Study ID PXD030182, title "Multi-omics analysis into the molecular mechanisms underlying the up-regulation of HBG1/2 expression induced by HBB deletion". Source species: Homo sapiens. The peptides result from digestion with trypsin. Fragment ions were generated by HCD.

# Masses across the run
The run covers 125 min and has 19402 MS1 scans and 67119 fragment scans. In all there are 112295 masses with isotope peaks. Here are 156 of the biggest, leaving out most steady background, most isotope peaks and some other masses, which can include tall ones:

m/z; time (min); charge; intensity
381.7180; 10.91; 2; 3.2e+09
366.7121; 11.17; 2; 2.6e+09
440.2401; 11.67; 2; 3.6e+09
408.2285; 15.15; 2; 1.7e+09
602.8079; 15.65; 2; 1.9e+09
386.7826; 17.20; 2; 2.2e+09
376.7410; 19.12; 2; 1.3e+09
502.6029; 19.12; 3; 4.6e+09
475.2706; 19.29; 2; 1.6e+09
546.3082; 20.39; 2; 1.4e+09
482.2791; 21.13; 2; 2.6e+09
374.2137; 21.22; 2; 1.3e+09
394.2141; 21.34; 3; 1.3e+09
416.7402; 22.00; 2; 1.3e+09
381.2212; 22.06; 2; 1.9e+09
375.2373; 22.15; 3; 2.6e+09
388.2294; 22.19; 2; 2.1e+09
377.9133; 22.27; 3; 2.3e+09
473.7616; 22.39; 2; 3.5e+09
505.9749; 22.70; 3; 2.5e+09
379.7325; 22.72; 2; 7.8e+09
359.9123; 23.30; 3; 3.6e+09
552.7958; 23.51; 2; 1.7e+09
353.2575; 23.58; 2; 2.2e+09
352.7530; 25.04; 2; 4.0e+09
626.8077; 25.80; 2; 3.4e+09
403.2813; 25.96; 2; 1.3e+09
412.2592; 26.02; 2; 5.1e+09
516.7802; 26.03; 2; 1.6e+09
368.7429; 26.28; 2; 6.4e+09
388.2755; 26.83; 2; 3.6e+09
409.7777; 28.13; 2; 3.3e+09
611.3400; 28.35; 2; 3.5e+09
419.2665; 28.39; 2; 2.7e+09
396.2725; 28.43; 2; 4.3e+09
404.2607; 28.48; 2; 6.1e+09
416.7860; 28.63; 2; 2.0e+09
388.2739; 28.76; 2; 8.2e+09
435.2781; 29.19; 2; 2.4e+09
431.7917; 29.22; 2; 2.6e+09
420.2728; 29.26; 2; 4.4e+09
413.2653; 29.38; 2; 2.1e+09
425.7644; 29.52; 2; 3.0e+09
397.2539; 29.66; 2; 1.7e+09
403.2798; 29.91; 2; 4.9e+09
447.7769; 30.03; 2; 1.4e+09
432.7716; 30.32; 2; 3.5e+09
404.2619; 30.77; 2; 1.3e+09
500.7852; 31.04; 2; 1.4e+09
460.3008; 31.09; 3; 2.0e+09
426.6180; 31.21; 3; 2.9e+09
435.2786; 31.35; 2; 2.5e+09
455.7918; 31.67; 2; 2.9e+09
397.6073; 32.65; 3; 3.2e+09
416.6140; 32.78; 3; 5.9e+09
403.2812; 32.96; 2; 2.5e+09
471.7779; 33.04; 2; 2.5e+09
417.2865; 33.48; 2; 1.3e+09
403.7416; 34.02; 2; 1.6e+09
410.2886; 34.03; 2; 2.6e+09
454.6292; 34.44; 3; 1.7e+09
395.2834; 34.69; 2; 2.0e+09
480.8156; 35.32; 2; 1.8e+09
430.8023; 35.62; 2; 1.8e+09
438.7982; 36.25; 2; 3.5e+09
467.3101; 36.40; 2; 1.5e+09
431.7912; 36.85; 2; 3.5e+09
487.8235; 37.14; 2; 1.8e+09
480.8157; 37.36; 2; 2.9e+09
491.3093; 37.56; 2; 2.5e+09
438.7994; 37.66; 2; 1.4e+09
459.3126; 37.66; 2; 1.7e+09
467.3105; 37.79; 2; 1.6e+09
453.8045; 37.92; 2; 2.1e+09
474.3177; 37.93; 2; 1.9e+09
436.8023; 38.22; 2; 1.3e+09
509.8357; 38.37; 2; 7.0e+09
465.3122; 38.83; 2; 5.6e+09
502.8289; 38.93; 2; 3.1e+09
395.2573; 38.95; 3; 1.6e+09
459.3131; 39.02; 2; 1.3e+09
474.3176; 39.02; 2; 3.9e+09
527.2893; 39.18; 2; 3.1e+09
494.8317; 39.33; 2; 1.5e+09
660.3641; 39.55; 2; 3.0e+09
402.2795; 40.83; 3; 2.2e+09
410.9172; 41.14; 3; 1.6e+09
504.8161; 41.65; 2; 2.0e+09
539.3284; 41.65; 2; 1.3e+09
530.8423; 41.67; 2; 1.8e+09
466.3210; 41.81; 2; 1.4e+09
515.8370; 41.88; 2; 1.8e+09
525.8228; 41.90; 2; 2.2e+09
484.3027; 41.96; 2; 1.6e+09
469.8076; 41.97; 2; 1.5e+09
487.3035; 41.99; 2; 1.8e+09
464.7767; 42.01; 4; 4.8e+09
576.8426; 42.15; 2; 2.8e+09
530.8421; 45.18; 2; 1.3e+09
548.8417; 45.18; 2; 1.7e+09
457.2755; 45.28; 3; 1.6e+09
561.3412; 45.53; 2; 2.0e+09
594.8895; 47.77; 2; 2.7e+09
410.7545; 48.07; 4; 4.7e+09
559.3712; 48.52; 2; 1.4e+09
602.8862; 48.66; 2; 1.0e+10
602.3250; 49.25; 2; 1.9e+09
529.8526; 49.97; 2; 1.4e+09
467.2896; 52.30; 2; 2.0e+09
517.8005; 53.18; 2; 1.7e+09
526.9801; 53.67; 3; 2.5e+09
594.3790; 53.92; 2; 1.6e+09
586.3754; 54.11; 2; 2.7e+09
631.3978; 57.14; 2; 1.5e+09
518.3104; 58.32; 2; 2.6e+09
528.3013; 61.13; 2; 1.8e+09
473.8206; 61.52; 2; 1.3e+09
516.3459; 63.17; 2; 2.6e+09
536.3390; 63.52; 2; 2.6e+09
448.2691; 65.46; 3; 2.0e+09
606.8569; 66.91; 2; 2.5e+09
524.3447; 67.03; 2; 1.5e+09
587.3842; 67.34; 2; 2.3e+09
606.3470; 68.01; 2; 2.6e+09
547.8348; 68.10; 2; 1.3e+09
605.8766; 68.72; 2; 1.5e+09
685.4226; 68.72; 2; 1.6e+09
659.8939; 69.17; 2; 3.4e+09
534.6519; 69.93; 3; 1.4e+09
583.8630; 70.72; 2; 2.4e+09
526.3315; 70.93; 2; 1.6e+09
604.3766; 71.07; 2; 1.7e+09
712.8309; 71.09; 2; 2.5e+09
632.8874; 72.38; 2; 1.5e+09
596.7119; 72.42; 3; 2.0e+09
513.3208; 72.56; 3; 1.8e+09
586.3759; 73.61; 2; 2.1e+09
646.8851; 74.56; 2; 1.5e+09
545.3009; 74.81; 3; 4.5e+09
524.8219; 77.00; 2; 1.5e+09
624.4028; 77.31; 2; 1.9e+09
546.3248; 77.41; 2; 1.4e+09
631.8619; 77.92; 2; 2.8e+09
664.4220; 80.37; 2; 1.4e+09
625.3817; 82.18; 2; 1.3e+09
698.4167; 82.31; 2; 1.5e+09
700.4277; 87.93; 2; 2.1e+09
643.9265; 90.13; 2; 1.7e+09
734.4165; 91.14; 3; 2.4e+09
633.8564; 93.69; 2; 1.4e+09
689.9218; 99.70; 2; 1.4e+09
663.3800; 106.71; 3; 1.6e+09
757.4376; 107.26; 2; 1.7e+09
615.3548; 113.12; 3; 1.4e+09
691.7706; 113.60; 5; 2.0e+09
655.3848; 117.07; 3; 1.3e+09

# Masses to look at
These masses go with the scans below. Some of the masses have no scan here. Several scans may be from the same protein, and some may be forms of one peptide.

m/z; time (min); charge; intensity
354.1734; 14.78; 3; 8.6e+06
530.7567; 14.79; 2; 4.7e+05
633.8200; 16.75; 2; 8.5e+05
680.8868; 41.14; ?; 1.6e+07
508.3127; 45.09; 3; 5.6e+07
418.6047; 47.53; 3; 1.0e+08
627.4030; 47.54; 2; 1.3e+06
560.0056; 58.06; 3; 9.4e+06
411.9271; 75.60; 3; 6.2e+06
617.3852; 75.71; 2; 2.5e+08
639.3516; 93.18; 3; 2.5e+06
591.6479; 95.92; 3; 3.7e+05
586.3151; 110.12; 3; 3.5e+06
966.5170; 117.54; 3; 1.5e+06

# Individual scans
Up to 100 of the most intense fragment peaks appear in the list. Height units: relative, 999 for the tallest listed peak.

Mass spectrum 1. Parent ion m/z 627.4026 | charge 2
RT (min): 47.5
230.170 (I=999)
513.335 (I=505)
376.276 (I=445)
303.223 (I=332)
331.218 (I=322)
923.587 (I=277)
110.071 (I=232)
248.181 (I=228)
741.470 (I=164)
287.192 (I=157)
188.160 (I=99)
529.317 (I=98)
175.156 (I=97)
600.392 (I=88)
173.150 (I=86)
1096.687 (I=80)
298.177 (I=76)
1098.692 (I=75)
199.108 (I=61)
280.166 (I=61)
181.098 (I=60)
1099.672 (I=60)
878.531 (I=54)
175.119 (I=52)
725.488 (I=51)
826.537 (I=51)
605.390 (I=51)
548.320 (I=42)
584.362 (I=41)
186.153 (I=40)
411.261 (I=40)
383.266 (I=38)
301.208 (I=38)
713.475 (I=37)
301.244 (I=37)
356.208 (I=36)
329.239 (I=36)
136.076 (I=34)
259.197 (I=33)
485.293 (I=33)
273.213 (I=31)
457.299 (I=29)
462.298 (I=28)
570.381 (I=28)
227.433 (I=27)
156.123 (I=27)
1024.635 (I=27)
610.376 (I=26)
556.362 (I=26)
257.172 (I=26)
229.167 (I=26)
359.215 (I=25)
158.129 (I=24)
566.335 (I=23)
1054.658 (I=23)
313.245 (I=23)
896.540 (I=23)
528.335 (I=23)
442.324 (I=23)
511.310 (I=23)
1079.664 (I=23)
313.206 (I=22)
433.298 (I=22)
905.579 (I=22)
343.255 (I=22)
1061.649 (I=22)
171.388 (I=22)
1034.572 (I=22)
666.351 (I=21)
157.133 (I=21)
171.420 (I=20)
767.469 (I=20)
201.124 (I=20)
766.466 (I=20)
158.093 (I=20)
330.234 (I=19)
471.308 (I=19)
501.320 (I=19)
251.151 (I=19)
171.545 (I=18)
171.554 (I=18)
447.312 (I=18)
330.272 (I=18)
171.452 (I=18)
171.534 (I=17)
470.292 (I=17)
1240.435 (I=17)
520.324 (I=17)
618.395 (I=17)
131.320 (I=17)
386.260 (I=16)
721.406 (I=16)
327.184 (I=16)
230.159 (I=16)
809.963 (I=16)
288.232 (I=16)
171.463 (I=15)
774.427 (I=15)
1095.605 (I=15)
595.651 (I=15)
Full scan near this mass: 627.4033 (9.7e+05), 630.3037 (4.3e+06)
Ion assignments:
ion	m/z
Imm-H	110.07
int. PT-H2O	181.10
int. PT	199.11
int. TV	201.12
intact tag	230.17
int. IH	251.15
int. PTV-H2O	280.17
int. PTV	298.18
a1	303.22
b1	331.22
y1	376.28
int. PTVI	411.26
y6^2	462.30
a3	501.32
b3-H2O	511.31
y2	513.34
b3	529.32
int. PTVIH	548.32
b4-H2O	610.38
p-H2O^2	618.40
a5	713.48
y4	725.49
b5	741.47
y5	826.54
b6	878.53
y6-H2O	905.58
y6	923.59
Plausible peptides:
#1 [+229.1629]-TPTVIHK[+229.1629] - 90%

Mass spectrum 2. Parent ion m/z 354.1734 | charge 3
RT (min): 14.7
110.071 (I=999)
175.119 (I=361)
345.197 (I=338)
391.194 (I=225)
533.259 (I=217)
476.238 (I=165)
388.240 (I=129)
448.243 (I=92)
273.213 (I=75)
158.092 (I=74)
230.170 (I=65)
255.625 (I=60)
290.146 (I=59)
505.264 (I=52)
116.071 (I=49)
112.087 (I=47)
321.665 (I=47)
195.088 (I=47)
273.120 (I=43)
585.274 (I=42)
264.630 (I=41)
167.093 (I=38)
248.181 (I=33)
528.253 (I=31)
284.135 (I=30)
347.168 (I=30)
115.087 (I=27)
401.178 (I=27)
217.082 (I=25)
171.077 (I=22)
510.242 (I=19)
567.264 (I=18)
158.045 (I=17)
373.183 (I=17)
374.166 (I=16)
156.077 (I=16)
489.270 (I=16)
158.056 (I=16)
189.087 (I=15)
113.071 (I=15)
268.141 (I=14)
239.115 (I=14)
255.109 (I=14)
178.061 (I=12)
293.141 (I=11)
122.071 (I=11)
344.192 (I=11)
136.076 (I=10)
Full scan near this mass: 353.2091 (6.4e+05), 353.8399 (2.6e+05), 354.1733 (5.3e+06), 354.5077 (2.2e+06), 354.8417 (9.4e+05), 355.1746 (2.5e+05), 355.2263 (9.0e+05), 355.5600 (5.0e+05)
Ion assignments:
ion	m/z
Imm-H	110.07
Imm-R-NH3	112.09
y1-NH3	158.09
int. GH-CO	167.09
y1	175.12
int. TD-CO	189.09
int. GH	195.09
int. TD	217.08
intact tag	230.17
int. HT	239.12
y4-H2O^2	255.63
y4^2	264.63
y2-NH3	273.12
y5-H2O^2	284.14
y2	290.15
y5^2	293.14
b1	345.20
y3-H2O	373.18
y3-NH3	374.17
y3	391.19
a2	448.24
b2	476.24
a3	505.26
y4-H2O	510.24
y4	528.25
b3	533.26
y5-H2O	567.26
y5	585.27
Plausible peptides:
#1 [+229.1629]-DMGHTDR - 99%

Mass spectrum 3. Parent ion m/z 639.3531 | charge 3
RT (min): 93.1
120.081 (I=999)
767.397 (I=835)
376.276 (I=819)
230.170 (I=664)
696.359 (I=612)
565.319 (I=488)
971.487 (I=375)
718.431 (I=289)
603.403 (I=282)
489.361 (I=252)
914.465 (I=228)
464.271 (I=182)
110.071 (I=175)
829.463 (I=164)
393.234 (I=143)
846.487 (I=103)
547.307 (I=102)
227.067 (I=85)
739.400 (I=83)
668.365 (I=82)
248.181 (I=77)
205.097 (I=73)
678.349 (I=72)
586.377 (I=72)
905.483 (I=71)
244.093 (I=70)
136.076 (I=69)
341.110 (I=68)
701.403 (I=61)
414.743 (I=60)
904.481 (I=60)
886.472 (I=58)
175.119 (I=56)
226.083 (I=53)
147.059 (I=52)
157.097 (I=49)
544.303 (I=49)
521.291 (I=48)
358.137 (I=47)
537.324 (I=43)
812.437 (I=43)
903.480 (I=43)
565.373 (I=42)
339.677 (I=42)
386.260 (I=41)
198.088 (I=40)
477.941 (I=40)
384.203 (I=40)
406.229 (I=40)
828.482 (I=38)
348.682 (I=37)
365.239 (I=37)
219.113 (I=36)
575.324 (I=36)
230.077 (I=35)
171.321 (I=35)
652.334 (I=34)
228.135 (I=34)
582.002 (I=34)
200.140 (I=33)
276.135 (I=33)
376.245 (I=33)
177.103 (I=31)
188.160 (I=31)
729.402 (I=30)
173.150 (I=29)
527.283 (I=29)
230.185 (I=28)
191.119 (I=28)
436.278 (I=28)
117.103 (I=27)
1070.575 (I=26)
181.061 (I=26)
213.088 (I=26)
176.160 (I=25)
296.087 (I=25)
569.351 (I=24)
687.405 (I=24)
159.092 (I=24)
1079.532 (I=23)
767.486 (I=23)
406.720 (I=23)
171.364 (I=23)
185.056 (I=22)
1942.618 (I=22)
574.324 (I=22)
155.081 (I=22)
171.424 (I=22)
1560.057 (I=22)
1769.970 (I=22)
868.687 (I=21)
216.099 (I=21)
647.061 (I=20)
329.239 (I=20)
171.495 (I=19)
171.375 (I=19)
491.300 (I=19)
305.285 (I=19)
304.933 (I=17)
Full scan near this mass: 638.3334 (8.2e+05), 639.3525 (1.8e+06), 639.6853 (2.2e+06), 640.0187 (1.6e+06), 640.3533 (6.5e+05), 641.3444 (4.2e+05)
Ion assignments:
ion	m/z
Imm-F	120.08
Imm-Y	136.08
int. GV	157.10
int. FG-CO	177.10
int. AF-CO	191.12
int. VQ-CO	200.14
int. FG	205.10
int. QD-CO	216.10
int. AF	219.11
int. VQ	228.14
int. DN	230.08
intact tag	230.17
int. QD	244.09
int. AFG	276.14
int. QDN	358.14
a1	365.24
y1	376.28
b1	393.23
y5-H2O^2	414.74
a2	436.28
b2	464.27
y2	489.36
a3	537.32
b3-H2O	547.31
b3	565.32
y8^2	575.32
y3-NH3	586.38
y3	603.40
a4	668.37
b4-H2O	678.35
b4	696.36
y4-NH3	701.40
y4	718.43
a5	739.40
b5	767.40
y5-H2O	828.48
y5-NH3	829.46
y5	846.49
a6	886.47
b6	914.47
b7	971.49
Plausible peptides:
#1 [+229.1629]-YATMAFGVQDNLK[+229.1629] - 99%

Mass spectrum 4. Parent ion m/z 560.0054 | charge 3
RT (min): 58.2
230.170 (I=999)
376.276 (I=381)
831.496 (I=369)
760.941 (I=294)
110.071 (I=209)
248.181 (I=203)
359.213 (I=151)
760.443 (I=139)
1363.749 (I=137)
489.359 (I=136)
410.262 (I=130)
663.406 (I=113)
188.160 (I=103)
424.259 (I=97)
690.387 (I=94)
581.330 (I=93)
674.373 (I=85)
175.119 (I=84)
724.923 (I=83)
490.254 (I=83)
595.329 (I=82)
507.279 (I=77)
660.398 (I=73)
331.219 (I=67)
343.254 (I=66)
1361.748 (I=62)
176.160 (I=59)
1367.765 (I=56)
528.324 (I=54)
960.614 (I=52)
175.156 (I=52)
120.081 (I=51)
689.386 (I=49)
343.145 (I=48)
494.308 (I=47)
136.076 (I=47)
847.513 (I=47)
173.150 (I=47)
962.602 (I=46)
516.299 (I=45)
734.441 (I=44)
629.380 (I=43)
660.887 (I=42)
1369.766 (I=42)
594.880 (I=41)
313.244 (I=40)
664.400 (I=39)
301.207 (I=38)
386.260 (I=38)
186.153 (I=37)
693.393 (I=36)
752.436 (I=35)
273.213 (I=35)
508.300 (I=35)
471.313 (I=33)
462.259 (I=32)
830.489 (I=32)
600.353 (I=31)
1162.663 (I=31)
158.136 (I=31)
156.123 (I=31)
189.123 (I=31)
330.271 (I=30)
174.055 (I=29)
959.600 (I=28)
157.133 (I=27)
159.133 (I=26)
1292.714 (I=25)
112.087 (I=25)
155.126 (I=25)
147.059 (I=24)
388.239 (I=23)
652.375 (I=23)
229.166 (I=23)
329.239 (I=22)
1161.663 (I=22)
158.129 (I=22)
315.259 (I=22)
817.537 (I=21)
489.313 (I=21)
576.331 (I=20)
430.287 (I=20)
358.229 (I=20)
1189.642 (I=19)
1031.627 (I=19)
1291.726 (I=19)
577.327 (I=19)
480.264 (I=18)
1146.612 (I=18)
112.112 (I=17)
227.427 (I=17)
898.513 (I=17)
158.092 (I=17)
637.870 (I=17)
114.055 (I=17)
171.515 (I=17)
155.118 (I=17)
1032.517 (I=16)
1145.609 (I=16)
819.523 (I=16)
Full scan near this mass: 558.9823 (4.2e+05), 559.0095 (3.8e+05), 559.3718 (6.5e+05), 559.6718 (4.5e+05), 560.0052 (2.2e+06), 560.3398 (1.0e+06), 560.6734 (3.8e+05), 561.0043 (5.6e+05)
Ion assignments:
ion	m/z
intact tag	230.17
a1	331.22
int. PAC[+71.0371]	343.15
b1	359.21
y1	376.28
b3^2	424.26
a2	462.26
y2	489.36
b2	490.25
b5^2	508.30
y6^2	594.88
b6^2	595.33
y7^2	660.40
y3	663.41
y4	734.44
a3	819.52
b3-NH3	830.49
y5	831.50
b3	847.51
b6	1189.64
Plausible peptides:
#1 [+229.1629]-EMK[+229.1629]PAC[+71.0371]IK[+229.1629] - 90%

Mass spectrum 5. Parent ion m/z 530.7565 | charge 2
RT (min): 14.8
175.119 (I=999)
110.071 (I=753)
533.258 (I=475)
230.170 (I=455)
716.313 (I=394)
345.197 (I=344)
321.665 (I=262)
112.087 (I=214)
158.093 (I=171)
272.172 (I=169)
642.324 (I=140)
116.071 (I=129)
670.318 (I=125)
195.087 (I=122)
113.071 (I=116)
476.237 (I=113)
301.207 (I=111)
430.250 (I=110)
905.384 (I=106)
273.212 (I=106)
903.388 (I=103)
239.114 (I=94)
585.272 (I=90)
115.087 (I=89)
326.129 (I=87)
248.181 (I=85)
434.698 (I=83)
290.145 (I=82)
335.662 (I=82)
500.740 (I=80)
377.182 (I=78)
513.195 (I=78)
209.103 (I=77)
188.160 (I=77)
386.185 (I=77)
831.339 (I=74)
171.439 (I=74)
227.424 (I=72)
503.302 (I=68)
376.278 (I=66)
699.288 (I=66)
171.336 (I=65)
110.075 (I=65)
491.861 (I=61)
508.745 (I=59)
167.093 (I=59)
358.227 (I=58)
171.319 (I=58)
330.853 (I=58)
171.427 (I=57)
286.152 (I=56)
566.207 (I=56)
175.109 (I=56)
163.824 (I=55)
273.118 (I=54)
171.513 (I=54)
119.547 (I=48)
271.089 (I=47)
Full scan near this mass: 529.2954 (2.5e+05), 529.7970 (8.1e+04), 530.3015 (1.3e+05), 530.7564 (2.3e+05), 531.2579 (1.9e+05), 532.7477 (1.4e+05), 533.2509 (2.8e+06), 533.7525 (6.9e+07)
The same neutral mass as scan 2, in a different charge state and at about the same time. Shared peaks include scan 2's b1, b2, b3, y1, y2 and y5.
Ion assignments:
ion	m/z
Imm-H	110.07
Imm-R-NH3	112.09
y1-NH3	158.09
int. GH-CO	167.09
y1	175.12
int. GH	195.09
intact tag	230.17
int. HT	239.11
y2-NH3	273.12
y2	290.15
int. MGH	326.13
b4^2	335.66
b1	345.20
b5-H2O^2	377.18
b5^2	386.19
b6-H2O^2	434.70
b2	476.24
b3	533.26
y5	585.27
a4	642.32
b4	670.32
y6-NH3	699.29
y6	716.31
Plausible peptides:
#1 [+229.1629]-DMGHTDR - 95%

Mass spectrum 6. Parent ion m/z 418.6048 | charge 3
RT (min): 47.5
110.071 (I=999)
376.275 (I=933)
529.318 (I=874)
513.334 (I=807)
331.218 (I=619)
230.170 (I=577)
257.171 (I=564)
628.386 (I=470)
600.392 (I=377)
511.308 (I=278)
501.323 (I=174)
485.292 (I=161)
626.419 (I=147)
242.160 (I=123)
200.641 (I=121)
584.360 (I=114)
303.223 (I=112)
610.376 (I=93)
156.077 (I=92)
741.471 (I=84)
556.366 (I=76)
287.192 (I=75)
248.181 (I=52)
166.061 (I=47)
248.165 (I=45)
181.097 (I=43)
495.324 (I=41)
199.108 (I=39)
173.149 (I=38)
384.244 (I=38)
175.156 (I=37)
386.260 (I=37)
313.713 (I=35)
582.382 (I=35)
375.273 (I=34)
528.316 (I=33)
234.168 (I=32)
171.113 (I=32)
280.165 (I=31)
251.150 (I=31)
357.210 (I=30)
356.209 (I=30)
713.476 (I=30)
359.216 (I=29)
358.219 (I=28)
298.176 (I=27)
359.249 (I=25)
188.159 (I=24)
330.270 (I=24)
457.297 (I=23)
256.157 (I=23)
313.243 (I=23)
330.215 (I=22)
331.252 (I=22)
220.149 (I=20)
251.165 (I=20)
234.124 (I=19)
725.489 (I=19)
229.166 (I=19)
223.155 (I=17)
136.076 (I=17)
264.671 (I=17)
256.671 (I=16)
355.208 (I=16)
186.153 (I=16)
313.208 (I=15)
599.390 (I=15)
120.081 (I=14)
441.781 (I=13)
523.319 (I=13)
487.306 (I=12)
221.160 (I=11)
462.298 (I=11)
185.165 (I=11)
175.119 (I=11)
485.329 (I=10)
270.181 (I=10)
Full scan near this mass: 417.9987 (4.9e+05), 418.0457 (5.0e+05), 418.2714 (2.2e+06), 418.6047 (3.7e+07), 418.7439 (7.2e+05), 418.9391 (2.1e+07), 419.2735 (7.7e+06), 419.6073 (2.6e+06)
The same neutral mass as scan 1, in a different charge state and at about the same time. Recurring here: that scan's b1, b3, b5, y1, y2, y4 and y6^2.
Ion assignments:
ion	m/z
Imm-H	110.07
int. PT-CO	171.11
int. PT-H2O	181.10
int. PT	199.11
int. IH-CO	223.16
intact tag	230.17
int. IH	251.15
y2^2	257.17
int. PTV-H2O	280.17
int. PTV	298.18
a1	303.22
y3^2	313.71
b1	331.22
y1-NH3	359.25
y1	376.28
y6^2	462.30
y2-H2O	495.32
a3	501.32
b3-H2O	511.31
y2	513.33
b3	529.32
a4	600.39
b4-H2O	610.38
y3	626.42
b4	628.39
a5	713.48
y4	725.49
b5	741.47
Plausible peptides:
#1 [+229.1629]-TPTVIHK[+229.1629] - 99%

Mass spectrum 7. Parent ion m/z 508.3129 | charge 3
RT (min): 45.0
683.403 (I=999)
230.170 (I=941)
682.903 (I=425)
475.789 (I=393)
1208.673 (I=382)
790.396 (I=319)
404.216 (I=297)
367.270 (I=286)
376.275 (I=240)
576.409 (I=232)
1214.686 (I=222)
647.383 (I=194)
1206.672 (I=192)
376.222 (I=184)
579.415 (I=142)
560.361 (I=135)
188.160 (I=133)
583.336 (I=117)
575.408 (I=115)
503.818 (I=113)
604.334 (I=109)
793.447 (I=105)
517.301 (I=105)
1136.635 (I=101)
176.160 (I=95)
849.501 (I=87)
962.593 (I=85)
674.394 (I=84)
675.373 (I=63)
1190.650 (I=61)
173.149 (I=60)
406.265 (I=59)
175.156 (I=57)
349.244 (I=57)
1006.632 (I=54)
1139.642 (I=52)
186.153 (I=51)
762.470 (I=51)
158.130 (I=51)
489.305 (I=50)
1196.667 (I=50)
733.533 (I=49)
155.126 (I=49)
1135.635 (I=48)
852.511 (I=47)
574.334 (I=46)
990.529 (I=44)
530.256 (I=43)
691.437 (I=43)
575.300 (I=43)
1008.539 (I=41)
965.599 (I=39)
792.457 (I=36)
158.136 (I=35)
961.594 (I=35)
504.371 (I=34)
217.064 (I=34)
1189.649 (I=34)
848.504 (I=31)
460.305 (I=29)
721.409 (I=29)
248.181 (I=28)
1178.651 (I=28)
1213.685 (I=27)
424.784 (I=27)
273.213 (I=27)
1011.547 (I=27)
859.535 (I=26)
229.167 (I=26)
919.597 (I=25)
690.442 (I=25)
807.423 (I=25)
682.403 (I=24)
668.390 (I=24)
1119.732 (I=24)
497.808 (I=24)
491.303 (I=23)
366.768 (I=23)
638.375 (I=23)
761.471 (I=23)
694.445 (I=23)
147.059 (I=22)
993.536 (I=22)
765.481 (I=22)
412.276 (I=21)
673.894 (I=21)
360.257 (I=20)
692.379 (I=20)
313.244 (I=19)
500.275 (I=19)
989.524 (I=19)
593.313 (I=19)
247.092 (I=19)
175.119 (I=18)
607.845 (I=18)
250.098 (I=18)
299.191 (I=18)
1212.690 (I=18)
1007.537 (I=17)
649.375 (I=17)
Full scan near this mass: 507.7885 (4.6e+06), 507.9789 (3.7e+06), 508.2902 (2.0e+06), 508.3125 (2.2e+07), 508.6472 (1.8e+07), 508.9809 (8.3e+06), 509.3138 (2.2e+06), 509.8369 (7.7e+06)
Ion assignments:
ion	m/z
intact tag	230.17
y2^2	367.27
a1	376.22
y1	376.28
b1	404.22
y3^2	424.78
y4^2	460.31
a2	489.31
y5^2	503.82
b2	517.30
y6^2	560.36
b6^2	574.33
b3	604.33
b4	675.37
y2	733.53
b5	790.40
y4	919.60
y5	1006.63
Plausible peptides:
#1 [+229.1629]-C[+71.0371]LSADK[+229.1629]K[+229.1629] - 85%

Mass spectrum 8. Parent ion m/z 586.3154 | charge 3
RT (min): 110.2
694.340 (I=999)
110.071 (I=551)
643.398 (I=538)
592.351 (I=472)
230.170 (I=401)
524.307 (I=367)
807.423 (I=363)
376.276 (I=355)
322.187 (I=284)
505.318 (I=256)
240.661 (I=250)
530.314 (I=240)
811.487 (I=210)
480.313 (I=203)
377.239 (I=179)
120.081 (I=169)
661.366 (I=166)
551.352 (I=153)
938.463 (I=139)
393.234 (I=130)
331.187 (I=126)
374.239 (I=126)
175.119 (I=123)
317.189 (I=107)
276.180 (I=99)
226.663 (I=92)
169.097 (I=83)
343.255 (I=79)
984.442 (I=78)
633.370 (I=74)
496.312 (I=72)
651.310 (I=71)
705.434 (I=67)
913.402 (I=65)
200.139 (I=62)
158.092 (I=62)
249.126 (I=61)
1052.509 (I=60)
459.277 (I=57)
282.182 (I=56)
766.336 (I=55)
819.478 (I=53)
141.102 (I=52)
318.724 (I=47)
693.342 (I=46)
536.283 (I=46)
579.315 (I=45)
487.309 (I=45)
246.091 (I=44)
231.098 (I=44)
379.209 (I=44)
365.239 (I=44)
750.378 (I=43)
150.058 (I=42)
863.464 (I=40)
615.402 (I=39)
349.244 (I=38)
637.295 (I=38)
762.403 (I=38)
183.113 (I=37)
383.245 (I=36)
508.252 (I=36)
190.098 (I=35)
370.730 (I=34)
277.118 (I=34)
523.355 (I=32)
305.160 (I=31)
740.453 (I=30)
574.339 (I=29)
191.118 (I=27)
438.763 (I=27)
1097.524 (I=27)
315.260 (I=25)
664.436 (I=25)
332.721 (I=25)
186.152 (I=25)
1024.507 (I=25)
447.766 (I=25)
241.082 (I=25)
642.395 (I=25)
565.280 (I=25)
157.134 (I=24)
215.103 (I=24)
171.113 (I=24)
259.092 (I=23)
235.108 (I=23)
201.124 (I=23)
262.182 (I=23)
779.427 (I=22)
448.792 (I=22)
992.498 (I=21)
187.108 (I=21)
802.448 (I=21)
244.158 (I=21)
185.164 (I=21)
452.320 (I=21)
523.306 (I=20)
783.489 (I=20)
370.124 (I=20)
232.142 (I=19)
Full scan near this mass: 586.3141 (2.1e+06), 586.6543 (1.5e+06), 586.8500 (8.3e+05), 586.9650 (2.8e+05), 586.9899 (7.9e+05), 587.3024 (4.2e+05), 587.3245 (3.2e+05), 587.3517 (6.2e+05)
Ion assignments:
ion	m/z
intact tag	230.17
y2-H2O^2	244.16
a1	365.24
y1	376.28
b1	393.23
y2-H2O	487.31
y2	505.32
y3-H2O	574.34
b2	579.32
y3	592.35
b3	694.34
y4	705.43
a4	779.43
y5-NH3	802.45
b4	807.42
y5	819.48
b5	938.46
a6	1024.51
b6	1052.51
Plausible peptides:
#1 [+229.1629]-YWDLMNLSEK[+229.1629] - 99%
Probable second peptide in the scan: [+229.1629]-FFHLAFEEEFGR [z=3] - y1 175.12, y2 232.14, y3 379.21, y4 508.25, b2 524.31, y5 637.30, b3 661.37, y6 766.34, y7 913.40, y8 984.44, y9 1097.52

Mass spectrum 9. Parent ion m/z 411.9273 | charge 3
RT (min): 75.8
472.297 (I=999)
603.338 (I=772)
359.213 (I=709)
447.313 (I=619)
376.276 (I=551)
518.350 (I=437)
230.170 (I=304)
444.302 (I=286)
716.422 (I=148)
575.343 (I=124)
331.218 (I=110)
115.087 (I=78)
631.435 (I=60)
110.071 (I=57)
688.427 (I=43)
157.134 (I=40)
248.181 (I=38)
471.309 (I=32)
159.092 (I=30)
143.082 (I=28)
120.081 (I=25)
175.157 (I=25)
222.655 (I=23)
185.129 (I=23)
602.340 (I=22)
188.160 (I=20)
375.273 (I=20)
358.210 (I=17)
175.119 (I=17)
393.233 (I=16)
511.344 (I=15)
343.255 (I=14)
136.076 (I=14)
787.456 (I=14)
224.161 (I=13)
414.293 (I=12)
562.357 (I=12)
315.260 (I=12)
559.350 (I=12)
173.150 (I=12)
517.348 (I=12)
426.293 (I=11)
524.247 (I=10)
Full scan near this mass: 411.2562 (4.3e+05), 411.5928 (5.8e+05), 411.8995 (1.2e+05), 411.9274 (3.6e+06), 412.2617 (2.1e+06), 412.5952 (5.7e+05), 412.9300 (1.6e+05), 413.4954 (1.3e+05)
Ion assignments:
ion	m/z
int. AA-CO	115.09
int. AA	143.08
int. LA-CO	157.13
int. LA	185.13
y2^2	224.16
intact tag	230.17
a1	331.22
b1	359.21
y1	376.28
a2	444.30
y2	447.31
b2	472.30
y3	518.35
a3	575.34
b3	603.34
y4	631.44
a4	688.43
b4	716.42
b5	787.46
Plausible peptides:
#1 [+229.1629]-EIMLAAK[+229.1629] - 99%

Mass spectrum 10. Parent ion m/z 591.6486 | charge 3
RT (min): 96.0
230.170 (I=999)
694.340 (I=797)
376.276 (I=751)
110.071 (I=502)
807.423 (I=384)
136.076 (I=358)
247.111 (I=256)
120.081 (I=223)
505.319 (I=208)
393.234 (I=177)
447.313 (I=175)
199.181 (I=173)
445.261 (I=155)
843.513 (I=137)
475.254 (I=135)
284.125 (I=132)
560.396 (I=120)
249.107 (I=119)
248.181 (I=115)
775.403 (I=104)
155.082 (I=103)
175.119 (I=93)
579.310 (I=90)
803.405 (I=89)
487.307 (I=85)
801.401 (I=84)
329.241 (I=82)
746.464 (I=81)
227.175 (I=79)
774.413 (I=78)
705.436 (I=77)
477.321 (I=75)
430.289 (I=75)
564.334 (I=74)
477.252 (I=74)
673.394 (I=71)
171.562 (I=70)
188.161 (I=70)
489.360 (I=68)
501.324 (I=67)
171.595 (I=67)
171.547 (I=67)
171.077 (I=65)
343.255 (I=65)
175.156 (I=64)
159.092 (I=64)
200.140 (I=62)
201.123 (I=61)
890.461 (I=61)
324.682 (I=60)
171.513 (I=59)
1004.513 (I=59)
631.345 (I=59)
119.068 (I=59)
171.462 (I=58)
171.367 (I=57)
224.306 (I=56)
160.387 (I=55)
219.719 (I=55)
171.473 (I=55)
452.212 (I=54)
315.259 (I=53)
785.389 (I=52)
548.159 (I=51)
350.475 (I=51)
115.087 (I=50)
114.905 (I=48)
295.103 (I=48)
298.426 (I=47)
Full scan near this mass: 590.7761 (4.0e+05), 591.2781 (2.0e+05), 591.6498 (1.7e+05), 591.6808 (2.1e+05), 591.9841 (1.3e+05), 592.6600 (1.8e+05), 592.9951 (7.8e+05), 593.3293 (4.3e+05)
Compared with scan 8, this peptide measures about 16.00 Da heavier. The peaks in common include scan 8's b1, b2, b3, b4, y1, y2 and y4.
Ion assignments:
ion	m/z
Imm-Y	136.08
Imm-W	159.09
intact tag	230.17
y1	376.28
b1	393.23
y2-H2O	487.31
y2	505.32
b2	579.31
b3	694.34
y4	705.44
b4	807.42
b5-CH4SO	890.46
Plausible peptides:
#1 [+229.1629]-YWDLM[+15.9949]NLSEK[+229.1629] - 99%

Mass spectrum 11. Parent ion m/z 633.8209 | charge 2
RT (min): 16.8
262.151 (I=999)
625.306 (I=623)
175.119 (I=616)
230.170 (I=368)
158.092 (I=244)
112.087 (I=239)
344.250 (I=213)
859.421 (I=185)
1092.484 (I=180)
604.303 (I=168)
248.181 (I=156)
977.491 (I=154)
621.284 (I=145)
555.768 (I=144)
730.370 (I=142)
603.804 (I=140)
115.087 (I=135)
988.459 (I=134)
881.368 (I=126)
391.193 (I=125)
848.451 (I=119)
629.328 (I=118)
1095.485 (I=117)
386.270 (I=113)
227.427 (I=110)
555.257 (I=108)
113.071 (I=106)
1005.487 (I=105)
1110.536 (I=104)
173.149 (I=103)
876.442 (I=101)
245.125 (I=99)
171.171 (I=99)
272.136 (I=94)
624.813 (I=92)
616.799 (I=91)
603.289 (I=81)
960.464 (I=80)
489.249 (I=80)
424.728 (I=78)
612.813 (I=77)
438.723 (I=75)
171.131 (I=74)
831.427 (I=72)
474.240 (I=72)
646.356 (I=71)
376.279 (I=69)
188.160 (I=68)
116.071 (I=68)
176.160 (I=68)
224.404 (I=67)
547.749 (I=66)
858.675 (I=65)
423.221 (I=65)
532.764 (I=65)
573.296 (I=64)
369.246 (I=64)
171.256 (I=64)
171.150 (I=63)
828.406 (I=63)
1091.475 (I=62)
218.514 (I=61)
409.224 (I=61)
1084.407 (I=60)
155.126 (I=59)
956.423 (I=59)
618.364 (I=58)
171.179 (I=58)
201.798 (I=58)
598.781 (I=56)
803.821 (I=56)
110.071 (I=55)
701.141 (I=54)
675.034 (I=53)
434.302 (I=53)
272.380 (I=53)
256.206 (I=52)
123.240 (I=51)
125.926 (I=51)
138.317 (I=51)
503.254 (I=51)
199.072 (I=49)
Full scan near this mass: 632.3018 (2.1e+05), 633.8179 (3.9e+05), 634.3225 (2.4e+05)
Ion assignments:
ion	m/z
Imm-R-NH3	112.09
y1-NH3	158.09
y1	175.12
intact tag	230.17
y2-NH3	245.13
y2	262.15
b1	386.27
y3	391.19
b5^2	438.72
a3	618.36
y5	621.28
p-H2O^2	624.81
p-NH3^2	625.31
b3-NH3	629.33
b3	646.36
b4-NH3	730.37
a5	848.45
b5-NH3	859.42
b5	876.44
y7	881.37
a6	977.49
b6-NH3	988.46
b6	1005.49
Plausible peptides:
#1 [+229.1629]-RMETEESR - 95%

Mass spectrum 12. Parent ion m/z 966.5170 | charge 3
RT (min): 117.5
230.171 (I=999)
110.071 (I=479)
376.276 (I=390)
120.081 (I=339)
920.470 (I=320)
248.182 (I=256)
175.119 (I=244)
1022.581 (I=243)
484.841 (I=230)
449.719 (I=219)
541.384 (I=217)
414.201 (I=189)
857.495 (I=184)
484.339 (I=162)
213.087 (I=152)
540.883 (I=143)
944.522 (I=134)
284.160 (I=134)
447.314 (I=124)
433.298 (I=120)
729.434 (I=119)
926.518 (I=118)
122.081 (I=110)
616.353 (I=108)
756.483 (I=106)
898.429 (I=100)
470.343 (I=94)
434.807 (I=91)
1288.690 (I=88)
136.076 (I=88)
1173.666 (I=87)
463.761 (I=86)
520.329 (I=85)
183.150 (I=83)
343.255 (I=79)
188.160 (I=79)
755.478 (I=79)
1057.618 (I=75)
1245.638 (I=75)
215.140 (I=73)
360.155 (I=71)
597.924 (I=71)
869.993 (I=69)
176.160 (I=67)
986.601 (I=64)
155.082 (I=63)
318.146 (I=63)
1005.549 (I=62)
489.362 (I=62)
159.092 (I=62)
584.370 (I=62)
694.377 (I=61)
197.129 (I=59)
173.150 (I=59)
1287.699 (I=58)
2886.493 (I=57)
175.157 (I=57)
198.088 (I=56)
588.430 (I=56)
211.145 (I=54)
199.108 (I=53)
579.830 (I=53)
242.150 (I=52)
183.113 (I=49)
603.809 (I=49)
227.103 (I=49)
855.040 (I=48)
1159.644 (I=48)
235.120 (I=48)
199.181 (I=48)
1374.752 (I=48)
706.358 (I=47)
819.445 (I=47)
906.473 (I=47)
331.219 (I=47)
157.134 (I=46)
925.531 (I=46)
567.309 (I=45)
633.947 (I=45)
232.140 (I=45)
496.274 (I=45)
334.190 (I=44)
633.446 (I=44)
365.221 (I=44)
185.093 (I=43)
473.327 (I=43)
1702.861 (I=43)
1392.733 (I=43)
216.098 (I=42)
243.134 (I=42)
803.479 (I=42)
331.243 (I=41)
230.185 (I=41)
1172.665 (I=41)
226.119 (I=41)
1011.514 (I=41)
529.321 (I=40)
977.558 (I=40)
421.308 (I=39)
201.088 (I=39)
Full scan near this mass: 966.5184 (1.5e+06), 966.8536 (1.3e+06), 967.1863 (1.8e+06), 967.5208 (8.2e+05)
Ion assignments:
ion	m/z
Imm-F	120.08
intact tag	230.17
int. FPD	360.16
y1	376.28
y2	433.30
y3	520.33
b4	616.35
y4	694.38
b5	729.43
b6	857.50
y6	920.47
b7-H2O	926.52
b7	944.52
b8	1057.62
y9	1245.64
b10-NH3	1288.69
b11-H2O	1374.75
Plausible peptides:
#1 [+229.1629]-SELGLQSITFSIFPDIPEC[+71.0371]SGK[+229.1629] - 90%

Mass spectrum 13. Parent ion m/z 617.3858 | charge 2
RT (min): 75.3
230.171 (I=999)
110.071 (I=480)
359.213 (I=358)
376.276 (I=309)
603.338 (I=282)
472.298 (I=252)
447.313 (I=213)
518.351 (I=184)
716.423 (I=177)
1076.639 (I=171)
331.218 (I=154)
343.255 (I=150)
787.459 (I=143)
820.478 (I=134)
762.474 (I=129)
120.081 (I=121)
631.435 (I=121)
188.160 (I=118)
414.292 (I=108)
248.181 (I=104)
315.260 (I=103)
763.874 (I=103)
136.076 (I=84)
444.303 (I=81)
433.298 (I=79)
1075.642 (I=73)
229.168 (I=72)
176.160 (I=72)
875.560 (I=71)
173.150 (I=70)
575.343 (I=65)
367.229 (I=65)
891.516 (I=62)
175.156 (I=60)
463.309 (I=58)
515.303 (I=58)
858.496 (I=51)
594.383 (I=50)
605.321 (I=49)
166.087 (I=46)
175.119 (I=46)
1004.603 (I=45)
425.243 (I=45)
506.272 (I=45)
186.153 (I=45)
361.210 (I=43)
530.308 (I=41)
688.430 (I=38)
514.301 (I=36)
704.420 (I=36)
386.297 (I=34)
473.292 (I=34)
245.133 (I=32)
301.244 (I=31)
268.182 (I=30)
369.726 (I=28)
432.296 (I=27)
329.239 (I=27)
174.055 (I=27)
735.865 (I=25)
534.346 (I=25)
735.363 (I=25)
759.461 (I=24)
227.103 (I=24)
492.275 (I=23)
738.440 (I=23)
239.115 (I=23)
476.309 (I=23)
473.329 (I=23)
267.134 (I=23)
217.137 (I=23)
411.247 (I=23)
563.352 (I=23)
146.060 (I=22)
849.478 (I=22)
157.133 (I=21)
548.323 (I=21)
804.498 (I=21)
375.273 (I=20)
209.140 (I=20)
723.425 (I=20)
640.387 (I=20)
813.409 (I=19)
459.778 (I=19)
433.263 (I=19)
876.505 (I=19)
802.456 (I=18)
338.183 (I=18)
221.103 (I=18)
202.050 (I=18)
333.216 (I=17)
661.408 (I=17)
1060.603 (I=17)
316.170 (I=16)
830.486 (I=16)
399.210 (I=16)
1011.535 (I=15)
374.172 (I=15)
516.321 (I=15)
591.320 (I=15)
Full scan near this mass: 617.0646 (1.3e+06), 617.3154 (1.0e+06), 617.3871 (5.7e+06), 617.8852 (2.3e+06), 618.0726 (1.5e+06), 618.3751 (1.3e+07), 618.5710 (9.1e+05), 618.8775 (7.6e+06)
The same neutral mass as scan 9, in a different charge state. Shared peaks include that scan's b2, b3, b4, b5, y1, y2, y3 and y4.
Ion assignments:
ion	m/z
intact tag	230.17
int. MLA	316.17
a1	331.22
b1	359.21
y1	376.28
a2	444.30
y2	447.31
b2	472.30
y3	518.35
a3	575.34
b3	603.34
y4	631.44
a4	688.43
b4	716.42
a5	759.46
y5	762.47
b5	787.46
b6	858.50
y6	875.56
Plausible peptides:
#1 [+229.1629]-EIMLAAK[+229.1629] - 98%
Probable second peptide in the scan: [+229.1629]-LAPEFAK[+229.1629] [z=2] - b2 414.29, y3 594.38, b4 640.39, y4 723.43, y5 820.48, y6 891.52

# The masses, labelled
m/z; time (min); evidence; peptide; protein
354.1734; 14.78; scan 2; [+229.1629]-DMGHTDR; RHOT1 (or a close relative)
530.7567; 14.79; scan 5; [+229.1629]-DMGHTDR; RHOT1 (or a close relative)
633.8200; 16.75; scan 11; [+229.1629]-RMETEESR; GTPBP4
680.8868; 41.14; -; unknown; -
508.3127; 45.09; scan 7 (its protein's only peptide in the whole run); [+229.1629]-C[+71.0371]LSADK[+229.1629]K[+229.1629]; DSTN (rests on one peptide)
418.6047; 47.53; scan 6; [+229.1629]-TPTVIHK[+229.1629]; GTPBP4
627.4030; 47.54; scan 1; [+229.1629]-TPTVIHK[+229.1629]; GTPBP4
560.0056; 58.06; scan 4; [+229.1629]-EMK[+229.1629]PAC[+71.0371]IK[+229.1629]; RHOT1 (or a close relative)
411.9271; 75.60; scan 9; [+229.1629]-EIMLAAK[+229.1629]; COX5B
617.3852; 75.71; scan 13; [+229.1629]-EIMLAAK[+229.1629]; COX5B
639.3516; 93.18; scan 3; [+229.1629]-YATMAFGVQDNLK[+229.1629]; FPGT
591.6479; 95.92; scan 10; [+229.1629]-YWDLM[+15.9949]NLSEK[+229.1629]; GTPBP4
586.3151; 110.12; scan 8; [+229.1629]-YWDLMNLSEK[+229.1629]; GTPBP4
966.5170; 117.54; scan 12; [+229.1629]-SELGLQSITFSIFPDIPEC[+71.0371]SGK[+229.1629]; FPGT

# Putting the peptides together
- Scans 1, 6, 8, 10 and 11: 3 peptides of GTP-binding protein 4 (GTPBP4, Q9BZE4). These scans cover residues 30-36, 387-394 and 416-425 of its 634 residues.
- Scans 2, 4 and 5: 2 peptides of Isoform 2 of Mitochondrial Rho GTPase 1 (RHOT1, Q8IXI2-2). These scans cover residues 180-187 and 591-597 of its 650 residues. Each could also come from a close relative.
- Scans 3 and 12: 2 peptides of Fucose-1-phosphate guanylyltransferase (FPGT, O14772). These scans cover residues 390-411 and 479-491 of its 607 residues.